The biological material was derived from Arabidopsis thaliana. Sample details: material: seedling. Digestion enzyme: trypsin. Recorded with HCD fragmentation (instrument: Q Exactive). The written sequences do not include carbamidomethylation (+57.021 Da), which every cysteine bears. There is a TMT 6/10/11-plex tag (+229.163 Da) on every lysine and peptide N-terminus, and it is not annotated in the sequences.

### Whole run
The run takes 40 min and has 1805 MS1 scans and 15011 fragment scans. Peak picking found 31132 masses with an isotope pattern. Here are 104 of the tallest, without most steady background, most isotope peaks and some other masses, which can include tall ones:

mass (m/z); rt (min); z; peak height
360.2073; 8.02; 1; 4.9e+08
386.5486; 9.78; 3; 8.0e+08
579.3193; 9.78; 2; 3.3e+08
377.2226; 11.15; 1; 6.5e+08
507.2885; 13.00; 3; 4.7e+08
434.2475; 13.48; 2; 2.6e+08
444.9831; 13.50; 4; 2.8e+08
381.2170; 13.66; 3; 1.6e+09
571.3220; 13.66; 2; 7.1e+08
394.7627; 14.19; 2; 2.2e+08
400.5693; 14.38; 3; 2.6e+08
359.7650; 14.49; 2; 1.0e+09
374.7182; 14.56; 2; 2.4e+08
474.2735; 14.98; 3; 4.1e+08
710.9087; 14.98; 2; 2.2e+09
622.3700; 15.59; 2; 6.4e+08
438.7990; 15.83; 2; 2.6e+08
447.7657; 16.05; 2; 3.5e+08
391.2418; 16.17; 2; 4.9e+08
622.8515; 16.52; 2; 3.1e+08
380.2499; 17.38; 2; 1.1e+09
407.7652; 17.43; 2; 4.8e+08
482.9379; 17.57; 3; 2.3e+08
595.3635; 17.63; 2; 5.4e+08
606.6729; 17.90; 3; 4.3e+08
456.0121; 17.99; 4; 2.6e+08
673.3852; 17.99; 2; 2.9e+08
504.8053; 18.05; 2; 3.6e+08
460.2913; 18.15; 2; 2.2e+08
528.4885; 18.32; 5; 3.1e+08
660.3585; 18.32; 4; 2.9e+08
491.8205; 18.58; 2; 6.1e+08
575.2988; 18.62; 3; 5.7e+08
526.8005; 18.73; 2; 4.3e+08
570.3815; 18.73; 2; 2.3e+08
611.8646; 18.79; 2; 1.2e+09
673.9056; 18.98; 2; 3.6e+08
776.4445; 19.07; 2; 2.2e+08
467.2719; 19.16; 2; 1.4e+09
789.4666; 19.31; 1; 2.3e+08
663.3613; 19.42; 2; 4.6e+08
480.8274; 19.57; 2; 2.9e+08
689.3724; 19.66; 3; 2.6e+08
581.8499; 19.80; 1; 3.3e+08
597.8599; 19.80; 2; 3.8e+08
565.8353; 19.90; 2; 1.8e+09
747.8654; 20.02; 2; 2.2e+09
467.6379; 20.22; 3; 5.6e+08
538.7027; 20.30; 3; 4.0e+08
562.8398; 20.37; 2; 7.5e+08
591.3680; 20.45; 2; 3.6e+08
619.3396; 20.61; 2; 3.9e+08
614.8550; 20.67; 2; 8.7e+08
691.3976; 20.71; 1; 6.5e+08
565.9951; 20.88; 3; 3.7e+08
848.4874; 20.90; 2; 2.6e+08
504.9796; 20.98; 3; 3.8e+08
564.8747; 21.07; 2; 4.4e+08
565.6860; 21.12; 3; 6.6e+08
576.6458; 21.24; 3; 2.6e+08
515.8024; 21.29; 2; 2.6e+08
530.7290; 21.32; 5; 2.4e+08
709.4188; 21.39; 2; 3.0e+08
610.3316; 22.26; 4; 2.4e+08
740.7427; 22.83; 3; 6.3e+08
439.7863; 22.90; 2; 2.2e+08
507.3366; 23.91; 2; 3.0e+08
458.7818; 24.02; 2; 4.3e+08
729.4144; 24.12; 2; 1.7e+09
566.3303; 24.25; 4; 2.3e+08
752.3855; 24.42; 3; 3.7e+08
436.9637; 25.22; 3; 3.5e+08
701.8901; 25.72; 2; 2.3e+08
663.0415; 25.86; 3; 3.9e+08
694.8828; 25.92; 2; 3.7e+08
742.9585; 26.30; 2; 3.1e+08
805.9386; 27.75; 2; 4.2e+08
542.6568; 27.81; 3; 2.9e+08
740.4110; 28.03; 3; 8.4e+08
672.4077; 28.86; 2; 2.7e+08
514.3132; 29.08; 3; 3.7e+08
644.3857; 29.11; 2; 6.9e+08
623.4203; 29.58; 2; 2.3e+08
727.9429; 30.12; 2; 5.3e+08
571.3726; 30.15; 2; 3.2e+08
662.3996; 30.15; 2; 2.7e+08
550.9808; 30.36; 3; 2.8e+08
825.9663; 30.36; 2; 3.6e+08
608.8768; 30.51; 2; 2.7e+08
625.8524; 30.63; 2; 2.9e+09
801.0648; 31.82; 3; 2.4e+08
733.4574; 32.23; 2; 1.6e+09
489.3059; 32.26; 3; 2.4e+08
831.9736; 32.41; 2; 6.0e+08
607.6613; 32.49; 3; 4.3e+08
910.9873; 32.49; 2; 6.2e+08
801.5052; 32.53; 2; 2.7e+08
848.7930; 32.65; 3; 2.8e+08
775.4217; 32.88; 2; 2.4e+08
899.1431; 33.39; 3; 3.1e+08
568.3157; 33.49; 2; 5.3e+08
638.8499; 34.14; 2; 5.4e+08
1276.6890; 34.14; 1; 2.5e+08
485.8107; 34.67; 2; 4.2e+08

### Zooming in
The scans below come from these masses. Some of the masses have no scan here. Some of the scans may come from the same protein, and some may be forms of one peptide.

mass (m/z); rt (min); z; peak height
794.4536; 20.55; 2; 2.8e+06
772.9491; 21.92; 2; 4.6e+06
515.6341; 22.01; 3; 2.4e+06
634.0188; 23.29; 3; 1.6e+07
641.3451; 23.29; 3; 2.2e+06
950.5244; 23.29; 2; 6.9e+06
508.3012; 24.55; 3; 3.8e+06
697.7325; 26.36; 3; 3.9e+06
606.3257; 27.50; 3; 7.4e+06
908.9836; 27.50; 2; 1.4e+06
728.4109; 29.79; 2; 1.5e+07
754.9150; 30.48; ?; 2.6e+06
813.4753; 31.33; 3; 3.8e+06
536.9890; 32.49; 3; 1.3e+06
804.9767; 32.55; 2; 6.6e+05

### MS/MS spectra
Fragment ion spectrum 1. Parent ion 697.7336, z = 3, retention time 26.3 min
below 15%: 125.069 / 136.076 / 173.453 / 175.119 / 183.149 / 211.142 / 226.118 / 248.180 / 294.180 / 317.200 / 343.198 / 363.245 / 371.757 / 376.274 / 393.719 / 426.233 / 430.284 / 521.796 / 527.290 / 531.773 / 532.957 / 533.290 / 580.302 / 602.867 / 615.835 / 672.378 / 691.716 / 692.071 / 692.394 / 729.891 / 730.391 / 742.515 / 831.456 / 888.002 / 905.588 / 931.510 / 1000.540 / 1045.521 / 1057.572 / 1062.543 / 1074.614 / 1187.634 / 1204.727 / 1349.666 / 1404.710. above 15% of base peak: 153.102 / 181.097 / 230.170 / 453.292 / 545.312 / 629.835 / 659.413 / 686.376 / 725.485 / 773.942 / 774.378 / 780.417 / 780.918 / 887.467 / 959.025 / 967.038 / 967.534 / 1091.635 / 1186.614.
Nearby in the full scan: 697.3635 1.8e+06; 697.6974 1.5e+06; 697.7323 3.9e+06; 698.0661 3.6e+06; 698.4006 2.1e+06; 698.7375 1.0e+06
Best match: SIDNDILGEYPIKR - 99%
Fragment assignments: y1+ +R = 175.119, y4+ +PIK = 742.515, y4++ = 371.757, y5+ +Y = 905.588, y5++ = 453.292, y7+ +GE = 1091.635, y8+ +L = 1204.727, y8++ = 602.867, y9++ +I = 659.413, y11++ +ND = 773.942, y12++ +D = 831.456, y13++ +I = 888.002, b1+ +S = 317.200, b2+ +I = 430.284, b3+ +D = 545.312, b5+ +ND = 774.378, b6+ +I = 887.467, b7+ +L = 1000.540, b8+ +G = 1057.572, b9+ +E = 1186.614, b10+ +Y = 1349.666, b13++ +PIK = 959.025, y4-NH3+ = 725.485, y4-NH3++ = 363.245, y7-NH3+ = 1074.614, int(PI-CO) = 183.149, int(PI) = 211.142, imm(Y) = 136.076, whole tag = 230.170

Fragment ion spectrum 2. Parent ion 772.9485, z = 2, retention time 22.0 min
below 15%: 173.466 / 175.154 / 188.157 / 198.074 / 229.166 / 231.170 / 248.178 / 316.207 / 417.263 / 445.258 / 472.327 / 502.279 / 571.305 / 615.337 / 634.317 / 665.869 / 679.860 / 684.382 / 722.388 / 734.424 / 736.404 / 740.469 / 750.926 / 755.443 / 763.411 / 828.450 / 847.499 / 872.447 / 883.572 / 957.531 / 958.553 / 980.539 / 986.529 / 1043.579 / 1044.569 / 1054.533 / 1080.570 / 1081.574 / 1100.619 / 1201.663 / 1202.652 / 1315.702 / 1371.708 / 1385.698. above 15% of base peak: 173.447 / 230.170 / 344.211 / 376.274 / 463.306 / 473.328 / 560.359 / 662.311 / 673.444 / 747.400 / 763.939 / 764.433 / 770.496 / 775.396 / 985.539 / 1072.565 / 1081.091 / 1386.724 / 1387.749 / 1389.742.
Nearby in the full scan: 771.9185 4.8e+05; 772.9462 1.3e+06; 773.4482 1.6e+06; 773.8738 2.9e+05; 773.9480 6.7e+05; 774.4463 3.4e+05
Best match: NTGCLPLSPK - 99%
Fragment assignments: y1+ +K = 376.274, y2+ +P = 473.328, y3+ +S = 560.359, y4+ +L = 673.444, y5+ +P = 770.496, y6+ +L = 883.572, y8+ +GC = 1100.619, y9+ +T = 1201.663, b1+ +N = 344.211, b2+ +T = 445.258, b3+ +G = 502.279, b4+ +C = 662.311, b5+ +L = 775.396, b6+ +P = 872.447, b7+ +L = 985.539, b8+ +S = 1072.565, a2+ = 417.263, a4+ = 634.317, a5+ = 747.400, a7+ = 957.531, a8+ = 1044.569, precursor-H2O++ = 763.939, precursor-NH3++ = 764.433, whole tag = 230.170

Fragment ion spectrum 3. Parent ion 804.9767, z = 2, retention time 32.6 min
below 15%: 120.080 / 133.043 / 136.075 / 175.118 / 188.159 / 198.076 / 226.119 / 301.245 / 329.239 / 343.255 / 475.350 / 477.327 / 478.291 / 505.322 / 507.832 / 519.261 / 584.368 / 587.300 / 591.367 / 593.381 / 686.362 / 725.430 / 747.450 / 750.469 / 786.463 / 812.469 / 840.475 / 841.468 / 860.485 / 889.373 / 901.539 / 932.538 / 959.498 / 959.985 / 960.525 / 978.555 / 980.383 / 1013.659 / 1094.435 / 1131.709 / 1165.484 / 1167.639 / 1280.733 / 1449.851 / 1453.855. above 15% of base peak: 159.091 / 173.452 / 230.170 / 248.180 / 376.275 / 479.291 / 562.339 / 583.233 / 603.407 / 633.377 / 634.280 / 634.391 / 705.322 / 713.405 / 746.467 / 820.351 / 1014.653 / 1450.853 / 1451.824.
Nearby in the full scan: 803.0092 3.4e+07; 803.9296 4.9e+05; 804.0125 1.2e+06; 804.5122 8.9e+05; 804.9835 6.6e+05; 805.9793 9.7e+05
Best match: VICGSLFGGLK - 90%
Fragment assignments: y1+ +K = 376.275, y4+ +GGL = 603.407, y5+ +F = 750.469, y9+ = 1167.639, y10+ +I = 1280.733, b1+ +V = 329.239, b6-H2O+ = 841.468, a1+ = 301.245, imm(F) = 120.080, imm(C(cam)) = 133.043, whole tag = 230.170

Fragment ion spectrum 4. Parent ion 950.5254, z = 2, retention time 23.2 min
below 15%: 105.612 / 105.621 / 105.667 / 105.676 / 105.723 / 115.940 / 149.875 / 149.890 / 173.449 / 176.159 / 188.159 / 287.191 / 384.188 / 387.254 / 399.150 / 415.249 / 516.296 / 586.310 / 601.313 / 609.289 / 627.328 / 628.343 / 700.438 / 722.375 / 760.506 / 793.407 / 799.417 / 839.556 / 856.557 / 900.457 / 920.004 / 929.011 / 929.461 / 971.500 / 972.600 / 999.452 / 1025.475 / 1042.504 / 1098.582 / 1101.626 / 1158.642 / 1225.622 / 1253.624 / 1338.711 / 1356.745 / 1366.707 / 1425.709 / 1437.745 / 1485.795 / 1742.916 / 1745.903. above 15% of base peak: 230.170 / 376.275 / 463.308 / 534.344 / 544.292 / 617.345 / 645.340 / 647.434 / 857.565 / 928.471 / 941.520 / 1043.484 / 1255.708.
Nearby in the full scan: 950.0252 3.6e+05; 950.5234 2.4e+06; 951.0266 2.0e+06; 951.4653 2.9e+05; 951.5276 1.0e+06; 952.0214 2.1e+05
Best match: GQETPGEDPLLASK - 99%
Fragment assignments: y1+ +K = 376.275, y2+ +S = 463.308, y3+ +A = 534.344, y4+ +L = 647.434, y5+ +L = 760.506, y6+ +P = 857.565, y7+ +D = 972.600, y8+ +E = 1101.626, y9+ +G = 1158.642, y10+ +P = 1255.708, y11+ +T = 1356.745, y12+ +E = 1485.795, b1+ +G = 287.191, b2+ +Q = 415.249, b3+ +E = 544.292, b4+ +T = 645.340, b6+ +PG = 799.417, b8+ +ED = 1043.484, b10+ +PL = 1253.624, b11+ +L = 1366.707, b12+ +A = 1437.745, y6-H2O+ = 839.556, b4-H2O+ = 627.328, b8-H2O+ = 1025.475, a2+ = 387.254, a3+ = 516.296, a4+ = 617.345, a10+ = 1225.622, a11+ = 1338.711, precursor-H2O++ = 941.520, int(PGED) = 399.150, int(PGEDPL) = 609.289, whole tag = 230.170

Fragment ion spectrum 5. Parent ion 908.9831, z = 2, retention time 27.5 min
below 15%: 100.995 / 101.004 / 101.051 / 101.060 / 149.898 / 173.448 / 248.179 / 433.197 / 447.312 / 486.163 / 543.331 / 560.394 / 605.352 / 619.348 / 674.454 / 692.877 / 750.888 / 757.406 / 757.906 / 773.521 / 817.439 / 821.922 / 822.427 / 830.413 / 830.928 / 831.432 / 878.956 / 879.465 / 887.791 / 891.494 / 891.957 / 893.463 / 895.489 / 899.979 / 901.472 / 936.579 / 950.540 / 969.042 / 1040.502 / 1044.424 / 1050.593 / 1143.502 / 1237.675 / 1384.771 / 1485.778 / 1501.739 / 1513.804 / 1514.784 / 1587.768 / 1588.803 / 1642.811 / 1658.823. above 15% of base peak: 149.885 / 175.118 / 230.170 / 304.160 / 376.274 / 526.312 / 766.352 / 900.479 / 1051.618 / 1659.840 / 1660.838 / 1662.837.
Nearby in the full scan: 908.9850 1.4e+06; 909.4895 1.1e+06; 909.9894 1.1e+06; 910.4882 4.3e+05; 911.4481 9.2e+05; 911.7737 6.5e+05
Best match: SKVYDWFEER - 99%
Fragment assignments: y1+ +R = 175.118, y2+ +E = 304.160, y3+ +E = 433.197, y5+ +WF = 766.352, y7+ +YD = 1044.424, y8+ +V = 1143.502, y9++ +K = 750.888, b2+ +SK = 674.454, b3+ +V = 773.521, b4+ +Y = 936.579, b5+ +D = 1051.618, b5++ = 526.312, b6+ +W = 1237.675, b6++ = 619.348, b7+ +F = 1384.771, b7++ = 692.877, b8+ +E = 1513.804, b8++ = 757.406, b9+ +E = 1642.811, b9++ = 821.922, precursor-H2O++ = 899.979, precursor-NH3++ = 900.479, whole tag = 230.170, b8++ iso1 = 757.906, b9++ iso1 = 822.427

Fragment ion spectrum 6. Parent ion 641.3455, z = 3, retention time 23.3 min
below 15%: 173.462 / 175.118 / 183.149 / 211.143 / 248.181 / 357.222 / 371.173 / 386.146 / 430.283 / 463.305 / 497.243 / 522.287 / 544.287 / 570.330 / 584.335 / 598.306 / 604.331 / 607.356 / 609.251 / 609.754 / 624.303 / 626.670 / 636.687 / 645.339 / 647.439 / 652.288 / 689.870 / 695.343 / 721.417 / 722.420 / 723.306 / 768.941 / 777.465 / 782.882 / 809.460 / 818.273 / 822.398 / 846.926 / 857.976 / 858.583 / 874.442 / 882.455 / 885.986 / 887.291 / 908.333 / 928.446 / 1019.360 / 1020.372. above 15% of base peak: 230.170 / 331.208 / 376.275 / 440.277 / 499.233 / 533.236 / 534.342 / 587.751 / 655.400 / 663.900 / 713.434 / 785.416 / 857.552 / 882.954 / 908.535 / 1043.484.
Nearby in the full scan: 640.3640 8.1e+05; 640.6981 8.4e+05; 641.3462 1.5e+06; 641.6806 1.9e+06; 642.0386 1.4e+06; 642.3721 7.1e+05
Best match: GQETPGEDPLLASK and a sodium ion in place of a proton (+21.982 Da), position not fixed by the fragments - 40% / another sequence or form - 60%
Fragment assignments: y1+ +K = 376.275, y2+ +S = 463.305, y3+ +A = 534.342, y6+ +PLL = 857.552, y11++ = 689.870, b3+ +GQE = 544.287, b4+ +T = 645.339, b7+ +PGE = 928.446, whole tag = 230.170

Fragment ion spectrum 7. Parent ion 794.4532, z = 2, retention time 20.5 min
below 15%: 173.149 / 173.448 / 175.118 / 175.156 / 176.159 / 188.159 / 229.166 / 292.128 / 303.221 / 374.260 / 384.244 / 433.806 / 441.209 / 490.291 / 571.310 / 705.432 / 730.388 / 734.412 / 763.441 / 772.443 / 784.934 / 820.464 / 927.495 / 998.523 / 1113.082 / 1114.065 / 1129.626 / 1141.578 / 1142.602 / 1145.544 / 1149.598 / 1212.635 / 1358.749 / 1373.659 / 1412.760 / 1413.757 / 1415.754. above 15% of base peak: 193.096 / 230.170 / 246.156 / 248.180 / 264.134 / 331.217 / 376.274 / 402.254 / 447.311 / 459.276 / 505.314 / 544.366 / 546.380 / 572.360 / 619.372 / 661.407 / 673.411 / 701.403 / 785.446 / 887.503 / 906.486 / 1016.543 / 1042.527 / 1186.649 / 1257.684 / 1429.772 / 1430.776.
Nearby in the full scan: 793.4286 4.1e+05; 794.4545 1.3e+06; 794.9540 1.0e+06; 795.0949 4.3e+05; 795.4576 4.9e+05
Best match: LRDAMAELQRR - 35% / another sequence or form - 65%
Fragment assignments: y1+ +R = 175.118, y2+ +R = 331.217, y3+ +Q = 459.276, y4+ +L = 572.360, y5+ +E = 701.403, y6+ +A = 772.443, b6+ = 887.503, b7+ +E = 1016.543, b8+ +L = 1129.626, b9+ +Q = 1257.684, b10+ +R = 1413.757, b7-H2O+ = 998.523, precursor-H2O++ = 785.446, whole tag = 230.170

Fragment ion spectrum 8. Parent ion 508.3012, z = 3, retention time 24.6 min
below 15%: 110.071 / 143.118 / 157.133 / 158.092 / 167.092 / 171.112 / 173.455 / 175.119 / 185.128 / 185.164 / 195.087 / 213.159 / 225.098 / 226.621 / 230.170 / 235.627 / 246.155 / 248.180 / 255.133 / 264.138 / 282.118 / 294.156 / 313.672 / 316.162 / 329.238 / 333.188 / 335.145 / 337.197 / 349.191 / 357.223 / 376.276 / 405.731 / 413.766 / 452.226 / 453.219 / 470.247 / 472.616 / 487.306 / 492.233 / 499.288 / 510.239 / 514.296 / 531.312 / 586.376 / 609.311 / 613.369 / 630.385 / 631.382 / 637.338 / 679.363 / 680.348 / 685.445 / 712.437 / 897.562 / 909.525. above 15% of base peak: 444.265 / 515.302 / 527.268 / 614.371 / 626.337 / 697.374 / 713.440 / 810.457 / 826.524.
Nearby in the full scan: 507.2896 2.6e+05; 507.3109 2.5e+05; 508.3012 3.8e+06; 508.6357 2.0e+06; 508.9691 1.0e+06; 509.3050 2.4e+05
Best match: VDAVVLAVGHSAR - 99%
Fragment assignments: y1+ +R = 175.119, y2+ +A = 246.155, y3+ +S = 333.188, y4+ +H = 470.247, y4++ = 235.627, y5+ +G = 527.268, y5++ = 264.138, y6+ +V = 626.337, y6++ = 313.672, y7+ +A = 697.374, y7++ = 349.191, y8+ +L = 810.457, y8++ = 405.731, y9+ +V = 909.525, b1+ +V = 329.238, b2+ +D = 444.265, b3+ +A = 515.302, b4+ +V = 614.371, b5+ +V = 713.440, b6+ +L = 826.524, b7+ +A = 897.562, y1-NH3+ = 158.092, y3-NH3+ = 316.162, y4-NH3+ = 453.219, y4-H2O++ = 226.621, y5-NH3+ = 510.239, y5-H2O++ = 255.133, y6-NH3+ = 609.311, y7-H2O+ = 679.363, y7-NH3+ = 680.348, y11-H2O++ = 531.312, a3+ = 487.306, a4+ = 586.376, a5+ = 685.445, int(AV-CO) = 143.118, int(LA-CO) = 157.133, int(GH-CO) = 167.092, int(AV) = 171.112, int(LA) = 185.128, int(VL-CO) = 185.164, int(GH) = 195.087, int(VL) = 213.159, int(HS) = 225.098, int(GHS) = 282.118, int(VGH) = 294.156, imm(H) = 110.071, whole tag = 230.170

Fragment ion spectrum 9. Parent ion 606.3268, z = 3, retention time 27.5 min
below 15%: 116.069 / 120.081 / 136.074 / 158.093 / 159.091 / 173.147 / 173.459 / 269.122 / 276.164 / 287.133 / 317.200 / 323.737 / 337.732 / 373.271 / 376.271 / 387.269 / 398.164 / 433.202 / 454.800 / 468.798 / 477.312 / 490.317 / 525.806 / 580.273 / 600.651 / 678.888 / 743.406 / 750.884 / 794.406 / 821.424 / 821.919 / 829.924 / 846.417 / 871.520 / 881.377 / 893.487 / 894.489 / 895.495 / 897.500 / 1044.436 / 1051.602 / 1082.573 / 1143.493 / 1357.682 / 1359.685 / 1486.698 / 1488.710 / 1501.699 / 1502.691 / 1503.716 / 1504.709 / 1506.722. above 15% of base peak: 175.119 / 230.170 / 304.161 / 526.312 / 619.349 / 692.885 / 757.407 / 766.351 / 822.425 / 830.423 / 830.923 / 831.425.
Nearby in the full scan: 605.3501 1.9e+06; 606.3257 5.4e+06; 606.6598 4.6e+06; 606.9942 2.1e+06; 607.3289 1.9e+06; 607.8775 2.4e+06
Same neutral mass as scan 5, in a different charge state and at about the same time. Recurring here: scan 5's b9++, y1+, y2+, y3+, y5+, y7+, y8+ and y9++.
Best match: SKVYDWFEER - 99%
Fragment assignments: y1+ +R = 175.119, y2+ +E = 304.161, y3+ +E = 433.202, y4+ +F = 580.273, y5+ +W = 766.351, y6+ +D = 881.377, y7+ +Y = 1044.436, y8+ +V = 1143.493, y9++ +K = 750.884, b1+ +S = 317.200, b2++ +K = 337.732, b3++ +V = 387.269, b4++ +Y = 468.798, b5+ +D = 1051.602, b5++ = 526.312, b6++ +W = 619.349, b7++ +F = 692.885, b8++ +E = 757.407, b9++ +E = 821.919, y1-NH3+ = 158.093, y2-NH3+ = 287.133, precursor-NH3+++ = 600.651, imm(F) = 120.081, imm(Y) = 136.074, imm(W) = 159.091, whole tag = 230.170, b9++ iso1 = 822.425

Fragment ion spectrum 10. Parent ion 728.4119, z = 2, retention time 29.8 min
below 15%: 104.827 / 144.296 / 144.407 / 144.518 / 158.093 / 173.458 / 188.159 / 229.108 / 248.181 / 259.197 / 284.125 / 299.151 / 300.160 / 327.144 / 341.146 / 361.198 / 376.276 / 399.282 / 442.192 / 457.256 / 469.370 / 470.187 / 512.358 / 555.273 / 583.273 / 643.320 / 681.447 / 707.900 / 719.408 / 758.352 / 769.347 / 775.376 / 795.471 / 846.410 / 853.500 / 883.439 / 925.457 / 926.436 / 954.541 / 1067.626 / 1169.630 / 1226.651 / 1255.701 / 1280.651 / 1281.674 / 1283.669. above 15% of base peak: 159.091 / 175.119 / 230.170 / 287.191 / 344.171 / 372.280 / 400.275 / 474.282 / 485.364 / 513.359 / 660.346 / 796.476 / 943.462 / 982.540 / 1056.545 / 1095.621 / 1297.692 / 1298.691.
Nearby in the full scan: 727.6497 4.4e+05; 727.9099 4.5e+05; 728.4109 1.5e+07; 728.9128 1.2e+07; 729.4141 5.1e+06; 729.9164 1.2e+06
Best match: GLIPADGEIWR - 99%
Fragment assignments: y1+ +R = 175.119, y2+ +W = 361.198, y3+ +I = 474.282, y5+ +GE = 660.346, y6+ +D = 775.376, y7+ +A = 846.410, y8+ +P = 943.462, y9+ +I = 1056.545, y10+ +L = 1169.630, b1+ +G = 287.191, b2+ +L = 400.275, b3+ +I = 513.359, b5+ +PA = 681.447, b6+ +D = 796.476, b7+ +G = 853.500, b8+ +E = 982.540, b9+ +I = 1095.621, y1-NH3+ = 158.093, y2-NH3+ = 344.171, y3-NH3+ = 457.256, y5-NH3+ = 643.320, y6-NH3+ = 758.352, y8-H2O+ = 925.457, y8-NH3+ = 926.436, a1+ = 259.197, a2+ = 372.280, a3+ = 485.364, a8+ = 954.541, a9+ = 1067.626, precursor-H2O++ = 719.408, int(PAD) = 284.125, int(PADG) = 341.146, int(PADGE) = 470.187, int(PADGEI) = 583.273, imm(W) = 159.091, whole tag = 230.170

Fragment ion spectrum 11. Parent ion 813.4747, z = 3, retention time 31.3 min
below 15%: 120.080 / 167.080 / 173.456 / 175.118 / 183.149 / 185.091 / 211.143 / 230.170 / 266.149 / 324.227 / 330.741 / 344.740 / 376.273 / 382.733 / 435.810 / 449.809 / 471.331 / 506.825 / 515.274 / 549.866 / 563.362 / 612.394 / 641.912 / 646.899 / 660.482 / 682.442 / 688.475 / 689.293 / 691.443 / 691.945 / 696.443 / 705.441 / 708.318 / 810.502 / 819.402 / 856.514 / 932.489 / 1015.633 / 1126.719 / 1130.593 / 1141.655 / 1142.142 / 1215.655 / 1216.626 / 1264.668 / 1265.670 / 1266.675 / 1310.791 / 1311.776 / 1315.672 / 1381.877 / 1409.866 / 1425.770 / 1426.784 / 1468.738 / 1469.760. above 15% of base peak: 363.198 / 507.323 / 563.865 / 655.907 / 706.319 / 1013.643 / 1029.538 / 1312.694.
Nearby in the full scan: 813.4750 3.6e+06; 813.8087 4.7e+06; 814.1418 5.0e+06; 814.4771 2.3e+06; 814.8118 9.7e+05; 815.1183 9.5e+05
Best match: TKPLDIPSVPILPMDTSR - 99%
Fragment assignments: y1+ +R = 175.118, y3+ +TS = 363.198, y6+ +PMD = 706.319, y7+ +L = 819.402, y8+ +I = 932.489, y9+ +P = 1029.538, y9++ = 515.274, y11+ +SV = 1215.655, y12+ +P = 1312.694, y13+ +I = 1425.770, b2+ +TK = 688.475, b2++ = 344.740, b4++ +PL = 449.809, b5+ +D = 1013.643, b5++ = 507.323, b6+ +I = 1126.719, b6++ = 563.865, b7++ +P = 612.394, b8+ +S = 1310.791, b8++ = 655.907, b9+ +V = 1409.866, b9++ = 705.441, b11++ +PI = 810.502, y6-NH3+ = 689.293, b8-H2O++ = 646.899, b9-H2O++ = 696.443, a2+ = 660.482, a9+ = 1381.877, int(PS-H2O) = 167.080, int(PL-CO) = 183.149, int(PS) = 185.091, int(PL) = 211.143, int(PIL) = 324.227, whole tag = 230.170, y13+ iso1 = 1426.784

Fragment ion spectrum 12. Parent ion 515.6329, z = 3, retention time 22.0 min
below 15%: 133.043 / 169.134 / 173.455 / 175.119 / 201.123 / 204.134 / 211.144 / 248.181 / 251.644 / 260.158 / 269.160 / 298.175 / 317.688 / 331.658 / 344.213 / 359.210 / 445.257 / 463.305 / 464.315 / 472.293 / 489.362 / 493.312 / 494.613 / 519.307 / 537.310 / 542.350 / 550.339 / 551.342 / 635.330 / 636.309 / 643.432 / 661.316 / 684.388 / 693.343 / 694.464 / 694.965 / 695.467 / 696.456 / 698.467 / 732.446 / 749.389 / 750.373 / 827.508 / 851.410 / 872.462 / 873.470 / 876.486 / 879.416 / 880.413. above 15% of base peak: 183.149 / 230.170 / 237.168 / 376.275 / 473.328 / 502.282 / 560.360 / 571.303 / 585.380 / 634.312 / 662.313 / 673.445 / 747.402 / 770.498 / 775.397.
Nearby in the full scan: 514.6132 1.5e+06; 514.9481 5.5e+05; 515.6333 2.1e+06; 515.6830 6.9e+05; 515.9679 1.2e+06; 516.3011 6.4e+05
Same neutral mass as scan 2, in a different charge state and at about the same time. Recurring here: scan 2's b3+, b4+, b5+, y1+, y2+, y3+, y4+ and y5+.
Best match: NTGCLPLSPK - 99%
Fragment assignments: y1+ +K = 376.275, y2+ +P = 473.328, y2++ = 237.168, y3+ +S = 560.360, y4+ +L = 673.445, y5+ +P = 770.498, b1+ +N = 344.213, b2+ +T = 445.257, b3+ +G = 502.282, b4+ +C = 662.313, b5+ +L = 775.397, y3-H2O+ = 542.350, a5+ = 747.402, int(LP-CO) = 183.149, int(LS) = 201.123, int(LP) = 211.144, int(PLS) = 298.175, imm(C(cam)) = 133.043, whole tag = 230.170

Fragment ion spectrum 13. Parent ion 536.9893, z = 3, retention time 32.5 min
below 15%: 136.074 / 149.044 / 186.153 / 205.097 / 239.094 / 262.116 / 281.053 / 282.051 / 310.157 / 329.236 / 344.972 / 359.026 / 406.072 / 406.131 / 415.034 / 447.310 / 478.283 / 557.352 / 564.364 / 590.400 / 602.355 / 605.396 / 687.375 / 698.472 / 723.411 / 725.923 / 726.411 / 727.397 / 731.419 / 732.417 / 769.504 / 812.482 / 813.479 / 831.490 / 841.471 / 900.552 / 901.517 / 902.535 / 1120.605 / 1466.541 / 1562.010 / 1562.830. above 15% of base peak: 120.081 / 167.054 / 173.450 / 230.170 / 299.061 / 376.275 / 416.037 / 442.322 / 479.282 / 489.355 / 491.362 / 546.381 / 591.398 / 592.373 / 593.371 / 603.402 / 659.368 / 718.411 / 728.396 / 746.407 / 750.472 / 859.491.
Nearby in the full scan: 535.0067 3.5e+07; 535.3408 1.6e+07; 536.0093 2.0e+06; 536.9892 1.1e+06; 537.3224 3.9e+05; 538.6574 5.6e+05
Same neutral mass as scan 3, in a different charge state and at about the same time. Recurring here: scan 3's b1+, y1+, y4+ and y5+.
Best match: VICGSLFGGLK - 99%
Fragment assignments: y1+ +K = 376.275, y2+ +L = 489.355, y3+ +G = 546.381, y4+ +G = 603.402, y5+ +F = 750.472, b1+ +V = 329.236, b2+ +I = 442.322, b3+ +C = 602.355, b4+ +G = 659.368, b5+ +S = 746.407, b6+ +L = 859.491, b9+ +FGG = 1120.605, b5-H2O+ = 728.396, b6-H2O+ = 841.471, a5+ = 718.411, a6+ = 831.490, int(FG) = 205.097, int(FGG) = 262.116, imm(F) = 120.081, whole tag = 230.170

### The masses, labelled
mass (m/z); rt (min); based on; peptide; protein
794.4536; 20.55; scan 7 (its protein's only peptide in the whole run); LRDAMAELQRR (only a guess); MWD22.9, if the peptide is right (rests on one peptide)
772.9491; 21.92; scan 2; NTGCLPLSPK; BXL4
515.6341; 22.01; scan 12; NTGCLPLSPK; BXL4
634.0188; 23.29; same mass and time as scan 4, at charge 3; GQETPGEDPLLASK; BXL4
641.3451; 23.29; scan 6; GQETPGEDPLLASK and a sodium ion in place of a proton (+21.982 Da), position not fixed by the fragments (only a guess); BXL4, if the peptide is right
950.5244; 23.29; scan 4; GQETPGEDPLLASK; BXL4
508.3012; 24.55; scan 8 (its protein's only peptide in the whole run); VDAVVLAVGHSAR; hypothetical protein (A0A7G2F241) (rests on one peptide)
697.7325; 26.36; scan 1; SIDNDILGEYPIKR; CYP97A3
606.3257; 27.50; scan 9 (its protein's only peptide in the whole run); SKVYDWFEER; petB (rests on one peptide)
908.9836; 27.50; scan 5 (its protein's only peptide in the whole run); SKVYDWFEER; petB (rests on one peptide)
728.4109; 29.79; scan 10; GLIPADGEIWR; CYP97A3
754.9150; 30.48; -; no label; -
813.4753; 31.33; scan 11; TKPLDIPSVPILPMDTSR; CYP97A3
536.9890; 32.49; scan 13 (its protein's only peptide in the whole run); VICGSLFGGLK; At1g22430 (rests on one peptide)
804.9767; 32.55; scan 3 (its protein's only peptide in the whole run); VICGSLFGGLK; At1g22430 (rests on one peptide)

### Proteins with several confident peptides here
- Scans 1, 10 and 11: 3 peptides of Protein LUTEIN DEFICIENT 5, chloroplastic (CYP97A3, Q93VK5). These scans cover residues 188-198, 448-461 and 570-587 of its 595 residues.
- Scans 2, 4 and 12: 2 peptides of Beta-D-xylosidase 4 (BXL4, Q9FLG1). These scans cover residues 185-198 and 419-428 of its 784 residues. Scan 6 may belong here too.